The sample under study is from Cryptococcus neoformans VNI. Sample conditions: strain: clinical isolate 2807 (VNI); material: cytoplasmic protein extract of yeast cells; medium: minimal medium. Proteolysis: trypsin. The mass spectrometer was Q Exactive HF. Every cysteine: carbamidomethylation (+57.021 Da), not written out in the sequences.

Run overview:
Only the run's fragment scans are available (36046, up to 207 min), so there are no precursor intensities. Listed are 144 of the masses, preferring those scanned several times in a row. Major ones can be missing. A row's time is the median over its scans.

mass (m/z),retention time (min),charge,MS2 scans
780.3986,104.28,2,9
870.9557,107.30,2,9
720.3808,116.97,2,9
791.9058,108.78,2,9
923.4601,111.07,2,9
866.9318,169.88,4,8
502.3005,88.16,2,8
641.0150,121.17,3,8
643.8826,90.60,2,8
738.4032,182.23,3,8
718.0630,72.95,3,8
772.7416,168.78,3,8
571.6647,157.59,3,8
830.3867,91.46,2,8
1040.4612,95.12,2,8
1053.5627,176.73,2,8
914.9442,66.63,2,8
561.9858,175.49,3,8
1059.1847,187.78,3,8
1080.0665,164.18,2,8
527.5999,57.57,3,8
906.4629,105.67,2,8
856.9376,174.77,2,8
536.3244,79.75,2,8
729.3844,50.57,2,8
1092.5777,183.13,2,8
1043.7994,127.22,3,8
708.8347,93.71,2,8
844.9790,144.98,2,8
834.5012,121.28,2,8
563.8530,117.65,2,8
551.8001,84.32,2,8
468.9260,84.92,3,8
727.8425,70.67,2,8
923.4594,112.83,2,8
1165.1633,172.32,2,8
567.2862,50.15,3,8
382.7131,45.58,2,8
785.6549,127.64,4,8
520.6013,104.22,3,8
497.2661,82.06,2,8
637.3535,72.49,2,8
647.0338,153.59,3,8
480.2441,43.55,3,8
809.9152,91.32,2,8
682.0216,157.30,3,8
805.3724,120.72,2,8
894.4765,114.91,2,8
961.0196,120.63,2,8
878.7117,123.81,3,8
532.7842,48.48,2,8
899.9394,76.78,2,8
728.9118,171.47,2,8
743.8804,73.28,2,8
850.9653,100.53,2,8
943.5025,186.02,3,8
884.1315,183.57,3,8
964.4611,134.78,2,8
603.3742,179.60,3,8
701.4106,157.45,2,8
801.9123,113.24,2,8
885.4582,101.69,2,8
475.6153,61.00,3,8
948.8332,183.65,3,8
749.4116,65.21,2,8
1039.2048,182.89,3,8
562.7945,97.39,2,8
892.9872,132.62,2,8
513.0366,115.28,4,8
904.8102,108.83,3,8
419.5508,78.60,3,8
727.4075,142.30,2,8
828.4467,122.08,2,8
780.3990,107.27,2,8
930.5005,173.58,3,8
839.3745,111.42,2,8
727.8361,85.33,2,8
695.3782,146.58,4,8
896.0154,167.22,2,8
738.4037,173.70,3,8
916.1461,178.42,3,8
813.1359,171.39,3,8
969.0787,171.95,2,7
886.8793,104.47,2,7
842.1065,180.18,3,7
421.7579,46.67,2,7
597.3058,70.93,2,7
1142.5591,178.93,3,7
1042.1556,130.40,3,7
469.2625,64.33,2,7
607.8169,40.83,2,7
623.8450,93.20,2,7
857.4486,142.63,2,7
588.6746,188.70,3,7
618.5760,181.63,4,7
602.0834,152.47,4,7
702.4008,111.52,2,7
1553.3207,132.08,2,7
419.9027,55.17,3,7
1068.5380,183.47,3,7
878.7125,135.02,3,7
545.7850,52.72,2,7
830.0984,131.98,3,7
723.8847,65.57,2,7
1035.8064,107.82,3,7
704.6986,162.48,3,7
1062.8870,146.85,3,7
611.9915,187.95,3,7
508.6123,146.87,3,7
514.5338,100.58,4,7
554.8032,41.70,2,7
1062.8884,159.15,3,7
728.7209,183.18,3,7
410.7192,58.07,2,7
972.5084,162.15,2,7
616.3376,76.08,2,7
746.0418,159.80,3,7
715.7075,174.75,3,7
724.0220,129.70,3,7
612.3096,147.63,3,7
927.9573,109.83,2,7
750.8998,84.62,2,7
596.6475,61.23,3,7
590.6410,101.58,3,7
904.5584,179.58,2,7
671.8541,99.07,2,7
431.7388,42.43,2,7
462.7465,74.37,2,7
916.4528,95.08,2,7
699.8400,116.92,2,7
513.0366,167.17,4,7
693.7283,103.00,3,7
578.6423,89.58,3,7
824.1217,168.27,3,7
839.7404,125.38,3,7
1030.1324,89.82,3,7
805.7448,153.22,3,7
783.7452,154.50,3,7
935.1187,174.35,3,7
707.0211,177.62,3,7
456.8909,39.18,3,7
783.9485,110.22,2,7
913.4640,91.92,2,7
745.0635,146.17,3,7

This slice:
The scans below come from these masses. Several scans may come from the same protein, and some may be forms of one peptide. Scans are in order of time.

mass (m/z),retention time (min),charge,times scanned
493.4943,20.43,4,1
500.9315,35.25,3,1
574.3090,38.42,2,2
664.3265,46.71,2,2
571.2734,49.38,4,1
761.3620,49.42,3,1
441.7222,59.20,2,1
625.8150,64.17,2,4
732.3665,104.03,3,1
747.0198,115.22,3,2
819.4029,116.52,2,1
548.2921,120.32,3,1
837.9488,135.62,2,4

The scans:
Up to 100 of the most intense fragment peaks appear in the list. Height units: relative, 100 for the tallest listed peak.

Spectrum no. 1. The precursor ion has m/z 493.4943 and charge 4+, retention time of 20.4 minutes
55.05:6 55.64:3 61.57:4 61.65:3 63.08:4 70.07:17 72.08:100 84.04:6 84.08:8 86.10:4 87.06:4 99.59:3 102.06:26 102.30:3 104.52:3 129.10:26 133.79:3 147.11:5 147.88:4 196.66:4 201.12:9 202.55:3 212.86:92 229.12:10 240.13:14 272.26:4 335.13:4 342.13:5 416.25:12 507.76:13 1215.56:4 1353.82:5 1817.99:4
Peaks accounted for: immonium V = 72.08; immonium E = 102.06; y1-H2O = 129.10; immonium P = 70.07; y9++ = 507.76; y4 = 416.25; b2 = 229.12; a2 = 201.12; immonium K-NH3 = 84.08; immonium E-H2O = 84.04; int PED = 342.13; y1 = 147.11; immonium N = 87.06
Ranked matches:
#1 VEKVEENEPEDEKPATK 90%
From: PARP-type domain-containing protein (CNAG_02941, J9VJY4)

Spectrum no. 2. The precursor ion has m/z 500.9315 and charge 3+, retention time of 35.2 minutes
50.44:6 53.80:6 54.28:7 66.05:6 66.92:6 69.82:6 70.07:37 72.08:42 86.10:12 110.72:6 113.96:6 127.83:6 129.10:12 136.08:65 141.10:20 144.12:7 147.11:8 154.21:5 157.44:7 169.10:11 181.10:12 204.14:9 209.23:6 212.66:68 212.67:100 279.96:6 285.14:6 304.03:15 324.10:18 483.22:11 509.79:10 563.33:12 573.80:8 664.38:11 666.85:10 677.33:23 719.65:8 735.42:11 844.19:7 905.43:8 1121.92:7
Peaks accounted for: immonium Y = 136.08; immonium V = 72.08; immonium P = 70.07; a2 = 141.10; y1-H2O = 129.10; y4 = 563.33; y6 = 735.42; b2 = 169.10; y5 = 664.38; b5 = 483.22; y12++ = 666.85; y9++ = 509.79; y1 = 147.11
Ranked matches:
#1 APEANPSVATYRPK 90%
From: Eukaryotic translation initiation factor 2A (CNAG_05366, J9VWD6)

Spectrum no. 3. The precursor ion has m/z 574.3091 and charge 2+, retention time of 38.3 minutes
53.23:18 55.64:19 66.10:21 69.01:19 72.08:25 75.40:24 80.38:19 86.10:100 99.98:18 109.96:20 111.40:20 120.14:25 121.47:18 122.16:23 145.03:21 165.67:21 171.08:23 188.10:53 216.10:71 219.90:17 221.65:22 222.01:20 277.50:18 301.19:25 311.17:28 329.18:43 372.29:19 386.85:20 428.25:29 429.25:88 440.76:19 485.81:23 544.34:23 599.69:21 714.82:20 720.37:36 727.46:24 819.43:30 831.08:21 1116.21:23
Peaks accounted for: immonium L/I = 86.10; y4 = 429.25; b2 = 216.10; a2 = 188.10; b3 = 329.18; y6 = 720.37; y7 = 819.43; b4 = 428.25; b3-H2O = 311.17; immonium V = 72.08; a3 = 301.19
Ranked matches:
#1 NTLVYQPQGK 90%
From: Eukaryotic translation initiation factor 2A (CNAG_05366, J9VWD6)

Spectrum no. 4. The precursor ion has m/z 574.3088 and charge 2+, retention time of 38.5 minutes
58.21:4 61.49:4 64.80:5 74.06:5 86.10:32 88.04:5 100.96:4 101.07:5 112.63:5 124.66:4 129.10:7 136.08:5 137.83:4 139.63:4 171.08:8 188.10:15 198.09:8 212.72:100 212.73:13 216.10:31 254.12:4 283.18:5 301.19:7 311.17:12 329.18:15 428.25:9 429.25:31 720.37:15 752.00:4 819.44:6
Same precursor as scan 3 and at about the same time. The peaks in common include that scan's b2, b3, b4, y4, y6 and y7.
Peaks accounted for: immonium L/I = 86.10; b2 = 216.10; y4 = 429.25; b3 = 329.18; a2 = 188.10; y6 = 720.37; b3-H2O = 311.17; b4 = 428.25; b2-H2O = 198.09; y1-H2O = 129.10; a3 = 301.19; y7 = 819.44; immonium Q = 101.07; immonium Y = 136.08; immonium T = 74.06
Ranked matches:
#1 NTLVYQPQGK 90%
From: Eukaryotic translation initiation factor 2A (CNAG_05366, J9VWD6)

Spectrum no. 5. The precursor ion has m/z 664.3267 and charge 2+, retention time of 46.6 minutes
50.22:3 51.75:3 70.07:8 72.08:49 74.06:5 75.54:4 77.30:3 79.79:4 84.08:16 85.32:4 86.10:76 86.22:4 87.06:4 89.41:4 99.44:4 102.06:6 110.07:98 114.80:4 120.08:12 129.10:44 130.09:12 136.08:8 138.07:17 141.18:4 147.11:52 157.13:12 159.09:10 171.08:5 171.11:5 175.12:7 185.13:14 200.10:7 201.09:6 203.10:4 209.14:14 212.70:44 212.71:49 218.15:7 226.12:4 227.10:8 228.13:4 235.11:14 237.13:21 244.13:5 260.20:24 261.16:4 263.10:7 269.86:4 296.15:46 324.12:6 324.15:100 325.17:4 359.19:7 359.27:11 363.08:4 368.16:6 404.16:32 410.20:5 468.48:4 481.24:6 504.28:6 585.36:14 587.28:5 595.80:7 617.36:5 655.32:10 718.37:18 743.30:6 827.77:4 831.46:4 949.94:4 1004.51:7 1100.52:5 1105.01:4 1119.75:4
Peaks accounted for: b2 = 324.15; immonium H = 110.07; immonium L/I = 86.10; y1 = 147.11; immonium V = 72.08; a2 = 296.15; y1-H2O = 129.10; y2 = 260.20; immonium K-NH3 = 84.08; y5 = 585.36; y1-NH3 = 130.09; y3 = 359.27; parent-H2O++ = 655.32; immonium W = 159.09; int PE = 227.10; immonium P = 70.07; y9 = 1004.51; y10++ = 595.80; immonium E = 102.06; b6 = 743.30; y10-NH3++ = 587.28; immonium T = 74.06; int TT = 203.10
Ranked matches:
#1 HWGCTTPEVIK 99%
From: PARP-type domain-containing protein (CNAG_02941, J9VJY4)

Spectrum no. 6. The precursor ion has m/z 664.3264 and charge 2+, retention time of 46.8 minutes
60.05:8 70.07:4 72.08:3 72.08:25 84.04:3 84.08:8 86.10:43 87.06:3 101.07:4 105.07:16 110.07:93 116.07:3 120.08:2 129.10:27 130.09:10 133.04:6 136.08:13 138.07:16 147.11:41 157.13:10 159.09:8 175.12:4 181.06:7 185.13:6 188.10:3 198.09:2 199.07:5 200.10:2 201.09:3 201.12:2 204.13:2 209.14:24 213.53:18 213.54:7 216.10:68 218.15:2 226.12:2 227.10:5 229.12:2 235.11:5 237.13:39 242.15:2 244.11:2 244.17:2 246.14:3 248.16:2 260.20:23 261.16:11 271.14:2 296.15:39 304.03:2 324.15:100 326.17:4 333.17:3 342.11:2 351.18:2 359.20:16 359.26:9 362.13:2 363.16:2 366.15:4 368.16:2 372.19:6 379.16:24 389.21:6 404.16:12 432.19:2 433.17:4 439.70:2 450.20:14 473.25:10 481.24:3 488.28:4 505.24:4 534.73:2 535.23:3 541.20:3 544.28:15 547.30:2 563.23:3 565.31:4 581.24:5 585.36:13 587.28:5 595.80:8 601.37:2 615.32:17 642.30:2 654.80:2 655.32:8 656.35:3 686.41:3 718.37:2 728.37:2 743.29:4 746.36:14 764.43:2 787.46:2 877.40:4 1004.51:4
The same precursor as scan 5 and at about the same time. The peaks in common include that scan's b2, b6, y1, y2, y3, y5, y9 and y10++.
Peaks accounted for: b2 = 324.15; immonium H = 110.07; immonium L/I = 86.10; y1 = 147.11; a2 = 296.15; y1-H2O = 129.10; immonium V = 72.08; y2 = 260.20; y5 = 585.36; y1-NH3 = 130.09; y3 = 359.26; y10++ = 595.80; parent-H2O++ = 655.32; immonium W = 159.09; immonium K-NH3 = 84.08; immonium C(cam) = 133.04; int PE = 227.10; y10-NH3++ = 587.28; int PEV = 326.17; immonium P = 70.07; b6 = 743.29; y9 = 1004.51; b9++ iso1 = 535.23; y6 = 686.41; immonium E-H2O = 84.04; b4 = 541.20; int EV = 229.12; b9++ = 534.73; b3-H2O = 363.16; int EV-CO = 201.12; y7 = 787.46; int WG = 244.11
Ranked matches:
#1 HWGCTTPEVIK 99%
From: PARP-type domain-containing protein (CNAG_02941, J9VJY4)
Probably co-isolated: SQYAMMAANPSR (2+, m/z 663.80): y1 = 175.12; b2 = 216.10; y3 = 359.20; b3 = 379.16; b4 = 450.20; y4 = 473.25; y5 = 544.28; b5 = 581.24; y6 = 615.32; y7 = 746.36; y8 = 877.40

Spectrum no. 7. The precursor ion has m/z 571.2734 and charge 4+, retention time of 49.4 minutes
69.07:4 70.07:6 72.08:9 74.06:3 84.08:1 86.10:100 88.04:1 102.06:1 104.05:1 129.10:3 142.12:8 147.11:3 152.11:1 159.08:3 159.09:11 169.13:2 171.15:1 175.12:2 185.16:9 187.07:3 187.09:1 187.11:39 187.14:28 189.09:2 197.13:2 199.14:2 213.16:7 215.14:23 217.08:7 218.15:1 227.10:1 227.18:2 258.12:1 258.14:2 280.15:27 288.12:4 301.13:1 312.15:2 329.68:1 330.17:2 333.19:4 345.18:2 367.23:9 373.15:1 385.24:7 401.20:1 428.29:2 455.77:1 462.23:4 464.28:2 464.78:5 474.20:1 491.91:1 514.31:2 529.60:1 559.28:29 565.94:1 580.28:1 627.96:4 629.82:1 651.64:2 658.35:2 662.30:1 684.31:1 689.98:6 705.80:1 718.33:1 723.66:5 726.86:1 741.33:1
Peaks accounted for: immonium L/I = 86.10; y5 = 559.28; a2 = 187.14; y5++ = 280.15; b2 = 215.14; immonium W = 159.09; immonium V = 72.08; int TD = 217.08; immonium P = 70.07; y18+++ = 689.98; y19+++ = 723.66; int TDA = 288.12; y4 = 462.23; y3 = 333.19; y16+++ = 627.96; int SA = 159.08; int DA = 187.07; immonium T = 74.06; y17+++ = 651.64; y6 = 658.35; int KE = 258.14; b3 = 330.17; int TD-CO = 189.09; b3-H2O = 312.15; b2-H2O = 197.13; y1 = 175.12; y10++ = 580.28; y11++ = 629.82; int DAW = 373.15; y13++ = 726.86; int WN = 301.13; immonium K-NH3 = 84.08; immonium D = 88.04; immonium E = 102.06; int AW = 258.12; int PE = 227.10; y15+++ = 565.94; int TDAW = 474.20; y6++ = 329.68; b4 = 401.20
Ranked matches:
#1 ITDAWNEGHVKEEDVPESAR 99%
From: PARP-type domain-containing protein (CNAG_02941, J9VJY4)

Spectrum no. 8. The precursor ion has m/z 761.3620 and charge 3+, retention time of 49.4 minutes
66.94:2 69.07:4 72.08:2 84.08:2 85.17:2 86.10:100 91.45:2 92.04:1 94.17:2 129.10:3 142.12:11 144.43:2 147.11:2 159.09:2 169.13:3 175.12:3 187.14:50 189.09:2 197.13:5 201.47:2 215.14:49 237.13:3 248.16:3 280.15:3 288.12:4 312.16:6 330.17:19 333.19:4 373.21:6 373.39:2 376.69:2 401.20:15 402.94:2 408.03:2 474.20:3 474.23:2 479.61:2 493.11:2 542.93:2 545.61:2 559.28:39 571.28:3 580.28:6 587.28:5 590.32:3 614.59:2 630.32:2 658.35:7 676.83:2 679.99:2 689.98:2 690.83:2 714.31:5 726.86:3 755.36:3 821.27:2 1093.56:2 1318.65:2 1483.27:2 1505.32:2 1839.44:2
The same neutral mass as scan 7, in a different charge state and at about the same time. Shared peaks include that scan's y1, y3, y5, y5++, y6, y10++, y13++ and y18+++.
Peaks accounted for: immonium L/I = 86.10; a2 = 187.14; b2 = 215.14; y5 = 559.28; b3 = 330.17; b4 = 401.20; y6 = 658.35; b3-H2O = 312.16; a4 = 373.21; y10++ = 580.28; b5 = 587.28; b2-H2O = 197.13; int TDA = 288.12; y3 = 333.19; int HV = 237.13; y1 = 175.12; b13++ = 755.36; y13++ = 726.86; y10-H2O++ = 571.28; int TDAW = 474.20; y5++ = 280.15; y18+++ = 689.98; b12++ = 690.83; immonium W = 159.09; immonium V = 72.08; immonium K-NH3 = 84.08
Ranked matches:
#1 ITDAWNEGHVKEEDVPESAR 99%
From: PARP-type domain-containing protein (CNAG_02941, J9VJY4)

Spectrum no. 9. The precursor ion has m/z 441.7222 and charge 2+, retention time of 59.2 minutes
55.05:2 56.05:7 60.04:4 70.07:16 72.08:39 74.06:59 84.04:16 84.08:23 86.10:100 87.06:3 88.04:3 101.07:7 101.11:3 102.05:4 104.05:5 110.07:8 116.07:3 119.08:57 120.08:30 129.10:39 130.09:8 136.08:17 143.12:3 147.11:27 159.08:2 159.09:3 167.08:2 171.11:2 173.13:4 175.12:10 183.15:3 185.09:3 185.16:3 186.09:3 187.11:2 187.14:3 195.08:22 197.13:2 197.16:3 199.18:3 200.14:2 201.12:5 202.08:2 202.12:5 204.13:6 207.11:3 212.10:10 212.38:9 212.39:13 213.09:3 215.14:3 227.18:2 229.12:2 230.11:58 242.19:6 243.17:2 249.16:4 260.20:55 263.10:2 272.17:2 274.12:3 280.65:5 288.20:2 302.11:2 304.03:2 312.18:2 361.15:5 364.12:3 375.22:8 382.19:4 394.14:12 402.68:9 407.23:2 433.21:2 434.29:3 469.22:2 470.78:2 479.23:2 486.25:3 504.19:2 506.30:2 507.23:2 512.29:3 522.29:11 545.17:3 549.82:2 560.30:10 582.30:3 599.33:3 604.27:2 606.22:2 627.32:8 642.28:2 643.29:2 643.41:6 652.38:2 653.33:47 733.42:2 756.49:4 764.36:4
Peaks accounted for: immonium L/I = 86.10; a1 = 74.06; b2 = 230.11; y2 = 260.20; y5 = 653.33; y1-H2O = 129.10; immonium F = 120.08; y1 = 147.11; immonium K-NH3 = 84.08; immonium Q-NH3 = 84.04; int MFD = 394.14; y4 = 522.29; b2-H2O = 212.10; y3 = 375.22; y1-NH3 = 130.09; immonium Q = 101.07; y2-H2O = 242.19; b3 = 361.15; immonium M = 104.05; int DL-CO = 201.12; a2 = 202.12; y6-H2O++ = 382.19; y6-NH3 = 764.36; immonium K = 101.11; immonium D = 88.04; b2-NH3 = 213.09; parent-NH3++ = 433.21; int DL = 229.12; b5-NH3 = 606.22; int MFDL = 507.23; int FD = 263.10; y2-NH3 = 243.17
Ranked matches:
#1 TQMFDLK 99%
From: Eukaryotic translation initiation factor 2A (CNAG_05366, J9VWD6)

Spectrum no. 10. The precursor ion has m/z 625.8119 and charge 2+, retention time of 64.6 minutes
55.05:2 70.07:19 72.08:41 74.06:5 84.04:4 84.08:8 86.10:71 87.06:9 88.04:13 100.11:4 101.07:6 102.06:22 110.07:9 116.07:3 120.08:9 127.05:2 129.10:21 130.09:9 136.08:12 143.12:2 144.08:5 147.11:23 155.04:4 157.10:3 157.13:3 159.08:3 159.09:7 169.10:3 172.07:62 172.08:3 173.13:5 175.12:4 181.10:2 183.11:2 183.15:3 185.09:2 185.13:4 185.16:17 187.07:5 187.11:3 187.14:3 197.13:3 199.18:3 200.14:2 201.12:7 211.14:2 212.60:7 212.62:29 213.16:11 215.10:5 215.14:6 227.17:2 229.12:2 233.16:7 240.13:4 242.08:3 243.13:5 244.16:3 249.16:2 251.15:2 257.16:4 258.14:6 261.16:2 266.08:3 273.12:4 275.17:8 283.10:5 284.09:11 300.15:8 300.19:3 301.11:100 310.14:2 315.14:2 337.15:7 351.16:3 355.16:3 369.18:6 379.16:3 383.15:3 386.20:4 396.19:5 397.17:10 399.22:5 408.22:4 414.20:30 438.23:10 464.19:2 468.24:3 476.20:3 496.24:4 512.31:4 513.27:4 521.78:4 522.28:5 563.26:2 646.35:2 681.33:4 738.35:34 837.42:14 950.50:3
Peaks accounted for: b3 = 301.11; immonium L/I = 86.10; b2 = 172.07; immonium V = 72.08; y6 = 738.35; b4 = 414.20; y1 = 147.11; immonium E = 102.06; y1-H2O = 129.10; int IV-CO = 185.16; y7 = 837.42; immonium Y = 136.08; b3-NH3 = 284.09; int IV = 213.16; y3 = 438.23; b4-NH3 = 397.17; y1-NH3 = 130.09; a1 = 87.06; immonium K-NH3 = 84.08; y2 = 275.17; int GEI = 300.15; immonium W = 159.09; immonium Q = 101.07; y2-NH3 = 258.14; int EI-CO = 215.14; b4-H2O = 396.19; a2 = 144.08; int GE = 187.07; int GEIV = 399.22; int EI = 243.13; b3-H2O = 283.10; immonium E-H2O = 84.04; b5 = 513.27; a4 = 386.20; a3 = 273.12; y5 = 681.33; b5-NH3 = 496.24; b2-NH3 = 155.04; y2-H2O = 257.16; y8 = 950.50; int GE-CO = 159.08; int VG = 157.10; int GGWY = 464.19
Ranked matches:
#1 NGEIVGGWYQK 99%
From: Eukaryotic translation initiation factor 2A (CNAG_05366, J9VWD6)

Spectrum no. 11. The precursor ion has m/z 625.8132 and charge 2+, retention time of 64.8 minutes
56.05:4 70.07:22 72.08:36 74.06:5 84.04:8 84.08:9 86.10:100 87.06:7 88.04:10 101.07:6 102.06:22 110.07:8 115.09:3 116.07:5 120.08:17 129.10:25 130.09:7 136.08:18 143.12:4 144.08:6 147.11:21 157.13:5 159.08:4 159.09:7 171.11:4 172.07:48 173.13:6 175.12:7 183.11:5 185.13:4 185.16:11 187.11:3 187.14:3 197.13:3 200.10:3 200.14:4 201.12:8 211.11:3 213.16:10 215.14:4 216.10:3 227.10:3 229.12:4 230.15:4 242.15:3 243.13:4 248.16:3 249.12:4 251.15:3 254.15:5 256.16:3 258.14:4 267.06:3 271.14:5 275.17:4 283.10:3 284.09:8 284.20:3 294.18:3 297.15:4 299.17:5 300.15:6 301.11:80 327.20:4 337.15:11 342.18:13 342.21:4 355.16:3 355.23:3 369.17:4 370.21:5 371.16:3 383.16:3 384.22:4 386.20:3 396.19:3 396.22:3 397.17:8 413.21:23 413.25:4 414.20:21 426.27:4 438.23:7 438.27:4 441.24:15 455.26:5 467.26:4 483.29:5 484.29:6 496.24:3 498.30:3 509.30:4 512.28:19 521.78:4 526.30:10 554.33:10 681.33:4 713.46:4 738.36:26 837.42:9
Same precursor as scan 10 and at about the same time. Recurring here: scan 10's b3, b4, y1, y2, y3, y5, y6 and y7.
Peaks accounted for: immonium L/I = 86.10; b3 = 301.11; b2 = 172.07; immonium V = 72.08; y6 = 738.36; y1-H2O = 129.10; immonium E = 102.06; b4 = 414.20; y1 = 147.11; immonium Y = 136.08; int IV-CO = 185.16; int IV = 213.16; y7 = 837.42; immonium K-NH3 = 84.08; immonium E-H2O = 84.04; b4-NH3 = 397.17; b3-NH3 = 284.09; y1-NH3 = 130.09; y3 = 438.23; a1 = 87.06; immonium W = 159.09; immonium Q = 101.07; int GEI = 300.15; a2 = 144.08; y2 = 275.17; int EI-CO = 215.14; int EI = 243.13; y5 = 681.33; int IVGG = 327.20; y2-NH3 = 258.14; b3-H2O = 283.10; a4 = 386.20; b4-H2O = 396.19; b5-NH3 = 496.24
Ranked matches:
#1 NGEIVGGWYQK 99%
From: Eukaryotic translation initiation factor 2A (CNAG_05366, J9VWD6)

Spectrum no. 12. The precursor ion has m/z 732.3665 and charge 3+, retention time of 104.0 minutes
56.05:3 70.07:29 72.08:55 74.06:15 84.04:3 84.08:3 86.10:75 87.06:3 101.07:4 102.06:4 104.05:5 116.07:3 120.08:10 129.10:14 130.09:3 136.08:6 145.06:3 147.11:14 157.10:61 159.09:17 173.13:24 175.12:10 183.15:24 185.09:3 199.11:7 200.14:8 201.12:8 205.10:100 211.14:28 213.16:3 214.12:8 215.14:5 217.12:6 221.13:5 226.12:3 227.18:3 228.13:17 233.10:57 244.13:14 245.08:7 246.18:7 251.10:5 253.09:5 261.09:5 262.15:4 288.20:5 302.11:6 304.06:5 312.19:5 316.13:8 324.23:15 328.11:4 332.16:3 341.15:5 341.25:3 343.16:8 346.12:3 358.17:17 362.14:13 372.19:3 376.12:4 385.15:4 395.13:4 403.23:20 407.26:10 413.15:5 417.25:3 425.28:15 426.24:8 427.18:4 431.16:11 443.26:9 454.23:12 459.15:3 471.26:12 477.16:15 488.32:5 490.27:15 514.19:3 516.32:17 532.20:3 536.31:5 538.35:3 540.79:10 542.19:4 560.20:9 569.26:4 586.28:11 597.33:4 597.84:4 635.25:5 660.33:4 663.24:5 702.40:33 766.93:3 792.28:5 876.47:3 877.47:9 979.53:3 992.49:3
Peaks accounted for: a2 = 205.10; immonium L/I = 86.10; b2 = 233.10; y12++ = 702.40; immonium P = 70.07; immonium W = 159.09; int PII = 324.23; b4 = 477.16; a1 = 74.06; int PIIT = 425.28; y8++ = 490.27; b3 = 362.14; int EDW = 431.16; y1 = 175.12; y9++ = 540.79; int EDWE = 560.20; int ITPN = 426.24; b5 = 663.24; y2 = 288.20; a5 = 635.25; int PNE = 341.15; b6 = 792.28; immonium M = 104.05; int EDW-H2O = 413.15; int ITP = 312.19; int MED = 376.12; y10++ iso1 = 597.84; immonium E = 102.06; y10++ = 597.33; y4 = 538.35; immonium E-H2O = 84.04; b4-H2O = 459.15; y8 = 979.53; immonium N = 87.06; y13++ = 766.93
Ranked matches:
#1 TMEDWEPIITPNETHLLR 99%
From: Eukaryotic translation initiation factor 2A (CNAG_05366, J9VWD6)

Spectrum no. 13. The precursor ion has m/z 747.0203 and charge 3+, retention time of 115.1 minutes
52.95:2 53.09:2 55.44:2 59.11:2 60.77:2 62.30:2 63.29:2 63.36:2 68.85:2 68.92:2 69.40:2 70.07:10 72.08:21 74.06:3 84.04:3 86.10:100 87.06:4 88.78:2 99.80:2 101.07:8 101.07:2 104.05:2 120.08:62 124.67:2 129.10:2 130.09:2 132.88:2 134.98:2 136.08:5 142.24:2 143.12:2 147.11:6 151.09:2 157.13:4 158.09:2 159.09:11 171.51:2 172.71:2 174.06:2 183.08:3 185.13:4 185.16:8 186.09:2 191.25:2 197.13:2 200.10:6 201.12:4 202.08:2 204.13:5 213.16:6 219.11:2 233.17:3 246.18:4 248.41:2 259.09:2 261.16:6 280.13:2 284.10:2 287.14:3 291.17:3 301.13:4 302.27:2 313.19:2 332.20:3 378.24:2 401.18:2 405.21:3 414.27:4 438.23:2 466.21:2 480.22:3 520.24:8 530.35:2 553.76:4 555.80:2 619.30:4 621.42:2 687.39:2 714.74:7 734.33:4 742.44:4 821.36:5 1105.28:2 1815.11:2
Peaks accounted for: immonium L/I = 86.10; immonium F = 120.08; immonium V = 72.08; immonium W = 159.09; immonium Q = 101.07; y5 = 520.24; y1 = 147.11; int AQ = 200.10; int LF = 261.16; y2 = 204.13; y8 = 821.36; immonium N = 87.06; int AL = 185.13; y6 = 619.30; int AL-CO = 157.13; b2 = 301.13; y7 = 734.33; int ALF = 332.20; y4 = 405.21; int LF-CO = 233.17; immonium Q-NH3 = 84.04; y1++ = 74.06; int AQS = 287.14; y3 = 291.17; b2-NH3 = 284.10; immonium M = 104.05; int LAQ = 313.19; int NS = 202.08; int NA-CO = 158.09; y9-H2O++ = 466.21; y1-H2O = 129.10; int NA = 186.09; y1-NH3 = 130.09
Ranked matches:
#1 WNNAGTMALFLAQSDVDNSGK 90%
From: Eukaryotic translation initiation factor 2A (CNAG_05366, J9VWD6)

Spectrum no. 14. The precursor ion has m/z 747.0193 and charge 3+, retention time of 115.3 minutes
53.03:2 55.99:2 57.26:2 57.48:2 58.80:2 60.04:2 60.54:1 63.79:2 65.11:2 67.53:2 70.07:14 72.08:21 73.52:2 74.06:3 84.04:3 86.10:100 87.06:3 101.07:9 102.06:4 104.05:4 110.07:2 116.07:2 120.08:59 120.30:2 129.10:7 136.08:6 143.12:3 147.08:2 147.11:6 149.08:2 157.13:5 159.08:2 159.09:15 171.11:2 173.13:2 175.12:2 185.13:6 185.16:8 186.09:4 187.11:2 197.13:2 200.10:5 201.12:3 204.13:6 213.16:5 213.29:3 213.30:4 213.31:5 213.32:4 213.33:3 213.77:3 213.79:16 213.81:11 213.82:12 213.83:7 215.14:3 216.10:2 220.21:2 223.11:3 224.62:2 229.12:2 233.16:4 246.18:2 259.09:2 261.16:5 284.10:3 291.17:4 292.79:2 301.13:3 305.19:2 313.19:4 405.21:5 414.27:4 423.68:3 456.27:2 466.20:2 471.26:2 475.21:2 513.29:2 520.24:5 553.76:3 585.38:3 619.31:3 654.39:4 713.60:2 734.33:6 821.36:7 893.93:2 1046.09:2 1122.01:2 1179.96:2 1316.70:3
The same precursor as scan 13 and at about the same time. The peaks in common include that scan's y1++, y2, y3, y4, y5, y6, y7 and y8.
Peaks accounted for: immonium L/I = 86.10; immonium F = 120.08; immonium V = 72.08; immonium W = 159.09; immonium Q = 101.07; y1-H2O = 129.10; y8 = 821.36; int AL = 185.13; y2 = 204.13; y1 = 147.11; y7 = 734.33; int AQ = 200.10; int LF = 261.16; y4 = 405.21; int AL-CO = 157.13; y5 = 520.24; int LAQ = 313.19; int LF-CO = 233.16; int NA = 186.09; immonium M = 104.05; y3 = 291.17; y1++ = 74.06; b2 = 301.13; y6 = 619.31; immonium Q-NH3 = 84.04; immonium N = 87.06; b2-NH3 = 284.10; immonium S = 60.04; y2-NH3 = 187.11; y9++ = 475.21; int QS = 216.10; int GT = 159.08
Ranked matches:
#1 WNNAGTMALFLAQSDVDNSGK 99%
From: Eukaryotic translation initiation factor 2A (CNAG_05366, J9VWD6)

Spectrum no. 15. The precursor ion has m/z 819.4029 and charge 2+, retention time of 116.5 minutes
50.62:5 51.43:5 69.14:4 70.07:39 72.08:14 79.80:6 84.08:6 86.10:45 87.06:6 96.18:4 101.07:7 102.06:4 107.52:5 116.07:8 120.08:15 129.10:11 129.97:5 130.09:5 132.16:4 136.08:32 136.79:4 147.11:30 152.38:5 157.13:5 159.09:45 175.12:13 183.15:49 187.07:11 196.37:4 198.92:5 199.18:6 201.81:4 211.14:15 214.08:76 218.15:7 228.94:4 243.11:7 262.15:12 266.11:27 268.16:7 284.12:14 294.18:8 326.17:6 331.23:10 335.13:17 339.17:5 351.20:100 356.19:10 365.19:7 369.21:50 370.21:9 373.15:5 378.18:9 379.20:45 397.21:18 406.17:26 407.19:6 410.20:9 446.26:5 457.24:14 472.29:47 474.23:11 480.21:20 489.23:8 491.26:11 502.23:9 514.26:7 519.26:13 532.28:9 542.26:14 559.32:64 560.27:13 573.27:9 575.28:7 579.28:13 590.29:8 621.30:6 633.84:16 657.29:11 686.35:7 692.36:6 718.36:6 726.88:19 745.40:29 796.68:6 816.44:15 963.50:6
Peaks accounted for: y5 = 559.32; a4 = 369.21; y4 = 472.29; immonium L/I = 86.10; b4-H2O = 379.20; immonium W = 159.09; immonium P = 70.07; immonium Y = 136.08; y6 = 745.40; b3-H2O = 266.11; b4 = 397.21; immonium F = 120.08; y7 = 816.44; b5-H2O = 542.26; b3 = 284.12; y1 = 175.12; b5 = 560.27; y2 = 262.15; b6-H2O = 657.29; b2 = 187.07; a5 = 532.28; int PIYD = 489.23; int GPI = 268.16; y8 = 963.50; y10++ = 621.30; a1 = 102.06
Ranked matches:
#1 EGPIYDFAWSPISR 99%
From: Eukaryotic translation initiation factor 2A (CNAG_05366, J9VWD6)
Probably co-isolated: YGNALAIQLIVDAM(ox)K (2+, m/z 818.44): y1 = 147.11; b3 = 335.13; y3 = 365.19; b4 = 406.17; y4 = 480.21; b5 = 519.26; y5 = 579.28; b6 = 590.29; y6 = 692.36

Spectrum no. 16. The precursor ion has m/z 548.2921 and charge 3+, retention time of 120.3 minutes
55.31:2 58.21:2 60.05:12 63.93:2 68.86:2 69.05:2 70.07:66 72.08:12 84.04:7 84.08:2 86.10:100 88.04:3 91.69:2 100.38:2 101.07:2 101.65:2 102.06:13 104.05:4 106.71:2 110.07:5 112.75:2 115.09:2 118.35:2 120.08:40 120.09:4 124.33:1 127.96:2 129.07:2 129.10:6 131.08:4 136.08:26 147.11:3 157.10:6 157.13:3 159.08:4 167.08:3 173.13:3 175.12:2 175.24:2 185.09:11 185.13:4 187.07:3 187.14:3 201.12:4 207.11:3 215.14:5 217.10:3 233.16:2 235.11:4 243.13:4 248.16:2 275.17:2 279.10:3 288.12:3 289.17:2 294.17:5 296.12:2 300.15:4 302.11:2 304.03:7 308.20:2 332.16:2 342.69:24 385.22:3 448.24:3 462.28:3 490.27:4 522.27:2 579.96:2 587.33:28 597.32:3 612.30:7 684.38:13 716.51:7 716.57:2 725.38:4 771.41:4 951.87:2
Peaks accounted for: immonium L/I = 86.10; immonium P = 70.07; immonium F = 120.08; y5 = 587.33; y6++ = 342.69; y6 = 684.38; immonium S = 60.05; int PS = 185.09; b7 = 612.30; int PS-CO = 157.10; y5++ = 294.17; b8 = 725.38; int DLA = 300.15; int LA = 185.13; y4 = 490.27; int FS = 235.11; y7 = 771.41; int FS-H2O = 217.10; int PS-H2O = 167.08; int PSDLAI = 597.32; int FS-CO = 207.11; immonium D = 88.04; int LA-CO = 157.13; y1 = 175.12; int FSP = 332.16; a2 = 101.07; b2 = 129.07
Ranked matches:
#1 AGPSDLAIFSPPFAPR 99%
From: Eukaryotic translation initiation factor 2A (CNAG_05366, J9VWD6)

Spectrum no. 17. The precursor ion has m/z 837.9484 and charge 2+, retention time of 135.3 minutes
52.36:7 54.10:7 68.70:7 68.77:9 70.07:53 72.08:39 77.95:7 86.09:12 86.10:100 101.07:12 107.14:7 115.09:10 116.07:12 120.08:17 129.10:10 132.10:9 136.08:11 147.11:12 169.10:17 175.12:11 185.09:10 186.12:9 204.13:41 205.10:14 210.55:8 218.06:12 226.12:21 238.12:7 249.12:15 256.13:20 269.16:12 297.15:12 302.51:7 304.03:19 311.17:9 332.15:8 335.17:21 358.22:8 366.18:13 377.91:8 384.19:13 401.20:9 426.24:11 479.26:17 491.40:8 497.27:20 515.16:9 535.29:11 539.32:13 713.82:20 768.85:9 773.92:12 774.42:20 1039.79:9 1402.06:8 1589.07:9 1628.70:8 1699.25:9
Peaks accounted for: immonium L/I = 86.10; immonium P = 70.07; y2 = 204.13; y3 = 335.17; b3 = 226.12; int PAS = 256.13; y15++ iso1 = 774.42; b6 = 497.27; int AP = 169.10; b6-H2O = 479.26; int PASLGL = 539.32; b5 = 384.19; b5-H2O = 366.18; a4 = 269.16; b4 = 297.15; a2 = 101.07; y15++ = 773.92; y1 = 147.11; y5 = 535.29; int PASLG = 426.24; y1-H2O = 129.10; y2-H2O = 186.12; int PAS-H2O = 238.12
Ranked matches:
#1 GAPASLGLWSLSSLMGK 99%
From: Eukaryotic translation initiation factor 2A (CNAG_05366, J9VWD6)

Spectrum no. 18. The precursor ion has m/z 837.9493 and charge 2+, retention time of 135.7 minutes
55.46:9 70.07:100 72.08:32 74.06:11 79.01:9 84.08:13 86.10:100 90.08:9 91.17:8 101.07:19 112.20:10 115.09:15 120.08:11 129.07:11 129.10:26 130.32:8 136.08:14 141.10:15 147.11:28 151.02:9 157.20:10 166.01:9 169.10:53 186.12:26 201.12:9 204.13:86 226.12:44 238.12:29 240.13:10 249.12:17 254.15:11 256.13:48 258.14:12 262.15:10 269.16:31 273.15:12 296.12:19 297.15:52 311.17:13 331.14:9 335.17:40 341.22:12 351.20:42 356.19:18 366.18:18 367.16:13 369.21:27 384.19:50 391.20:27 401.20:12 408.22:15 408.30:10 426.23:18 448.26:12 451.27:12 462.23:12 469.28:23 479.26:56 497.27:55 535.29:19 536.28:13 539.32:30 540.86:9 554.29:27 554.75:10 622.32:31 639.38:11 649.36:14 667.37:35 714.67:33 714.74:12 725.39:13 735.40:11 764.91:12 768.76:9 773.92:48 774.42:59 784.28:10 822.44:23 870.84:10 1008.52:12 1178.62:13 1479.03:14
The same precursor as scan 17 and at about the same time. Shared peaks include scan 17's b4, b5, b6, y1, y2, y3, y5 and y15++.
Peaks accounted for: immonium P = 70.07; immonium L/I = 86.10; y2 = 204.13; y15++ iso1 = 774.42; b6-H2O = 479.26; b6 = 497.27; int AP = 169.10; b4 = 297.15; b5 = 384.19; y15++ = 773.92; int PAS = 256.13; b3 = 226.12; y3 = 335.17; b8 = 667.37; a4 = 269.16; y6 = 622.32; int PASLGL = 539.32; int PAS-H2O = 238.12; y1 = 147.11; int PASL = 369.21; b7 = 554.29; y2-H2O = 186.12; y1-H2O = 129.10; a6 = 469.28; y8 = 822.44; a2 = 101.07; y5 = 535.29; b5-H2O = 366.18; a5 = 356.19; int PASLG = 426.23; int AP-CO = 141.10; b8-H2O = 649.36; y11 = 1178.62; b7-H2O = 536.28; immonium K-NH3 = 84.08; y14++ = 725.39; int SLG = 258.14; y9 = 1008.52; y15-H2O++ = 764.91; y4 = 448.26; b2 = 129.07; y7 = 735.40; a8 = 639.38; int APA = 240.13; int SL = 201.12
Ranked matches:
#1 GAPASLGLWSLSSLMGK 99%
From: Eukaryotic translation initiation factor 2A (CNAG_05366, J9VWD6)

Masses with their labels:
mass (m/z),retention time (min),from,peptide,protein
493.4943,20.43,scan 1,VEKVEENEPEDEKPATK,PARP-type domain-containing protein (J9VJY4)
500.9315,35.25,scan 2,APEANPSVATYRPK,Eukaryotic translation initiation factor 2A (J9VWD6)
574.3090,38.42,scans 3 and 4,NTLVYQPQGK,Eukaryotic translation initiation factor 2A (J9VWD6)
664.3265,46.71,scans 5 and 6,HWGCTTPEVIK,PARP-type domain-containing protein (J9VJY4)
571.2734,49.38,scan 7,ITDAWNEGHVKEEDVPESAR,PARP-type domain-containing protein (J9VJY4)
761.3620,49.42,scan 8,ITDAWNEGHVKEEDVPESAR,PARP-type domain-containing protein (J9VJY4)
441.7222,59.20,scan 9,TQMFDLK,Eukaryotic translation initiation factor 2A (J9VWD6)
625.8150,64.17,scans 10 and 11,NGEIVGGWYQK,Eukaryotic translation initiation factor 2A (J9VWD6)
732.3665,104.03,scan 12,TMEDWEPIITPNETHLLR,Eukaryotic translation initiation factor 2A (J9VWD6)
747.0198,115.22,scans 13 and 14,WNNAGTMALFLAQSDVDNSGK,Eukaryotic translation initiation factor 2A (J9VWD6)
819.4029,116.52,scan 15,EGPIYDFAWSPISR,Eukaryotic translation initiation factor 2A (J9VWD6)
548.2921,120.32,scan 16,AGPSDLAIFSPPFAPR,Eukaryotic translation initiation factor 2A (J9VWD6)
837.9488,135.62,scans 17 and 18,GAPASLGLWSLSSLMGK,Eukaryotic translation initiation factor 2A (J9VWD6)

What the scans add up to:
- Scans 1, 5, 6, 7 and 8: 3 peptides of PARP-type domain-containing protein (CNAG_02941, J9VJY4). These scans cover residues 50-60 and 86-122 of its 239 residues.
- Scans 2, 3, 4, 9, 10, 11, 12, 13, 14, 15, 16, 17 and 18: 9 peptides of Eukaryotic translation initiation factor 2A (CNAG_05366, J9VWD6). These scans cover residues 112-156, 204-220, 257-277, 303-316, 329-335, 348-357 and 458-471 of its 630 residues.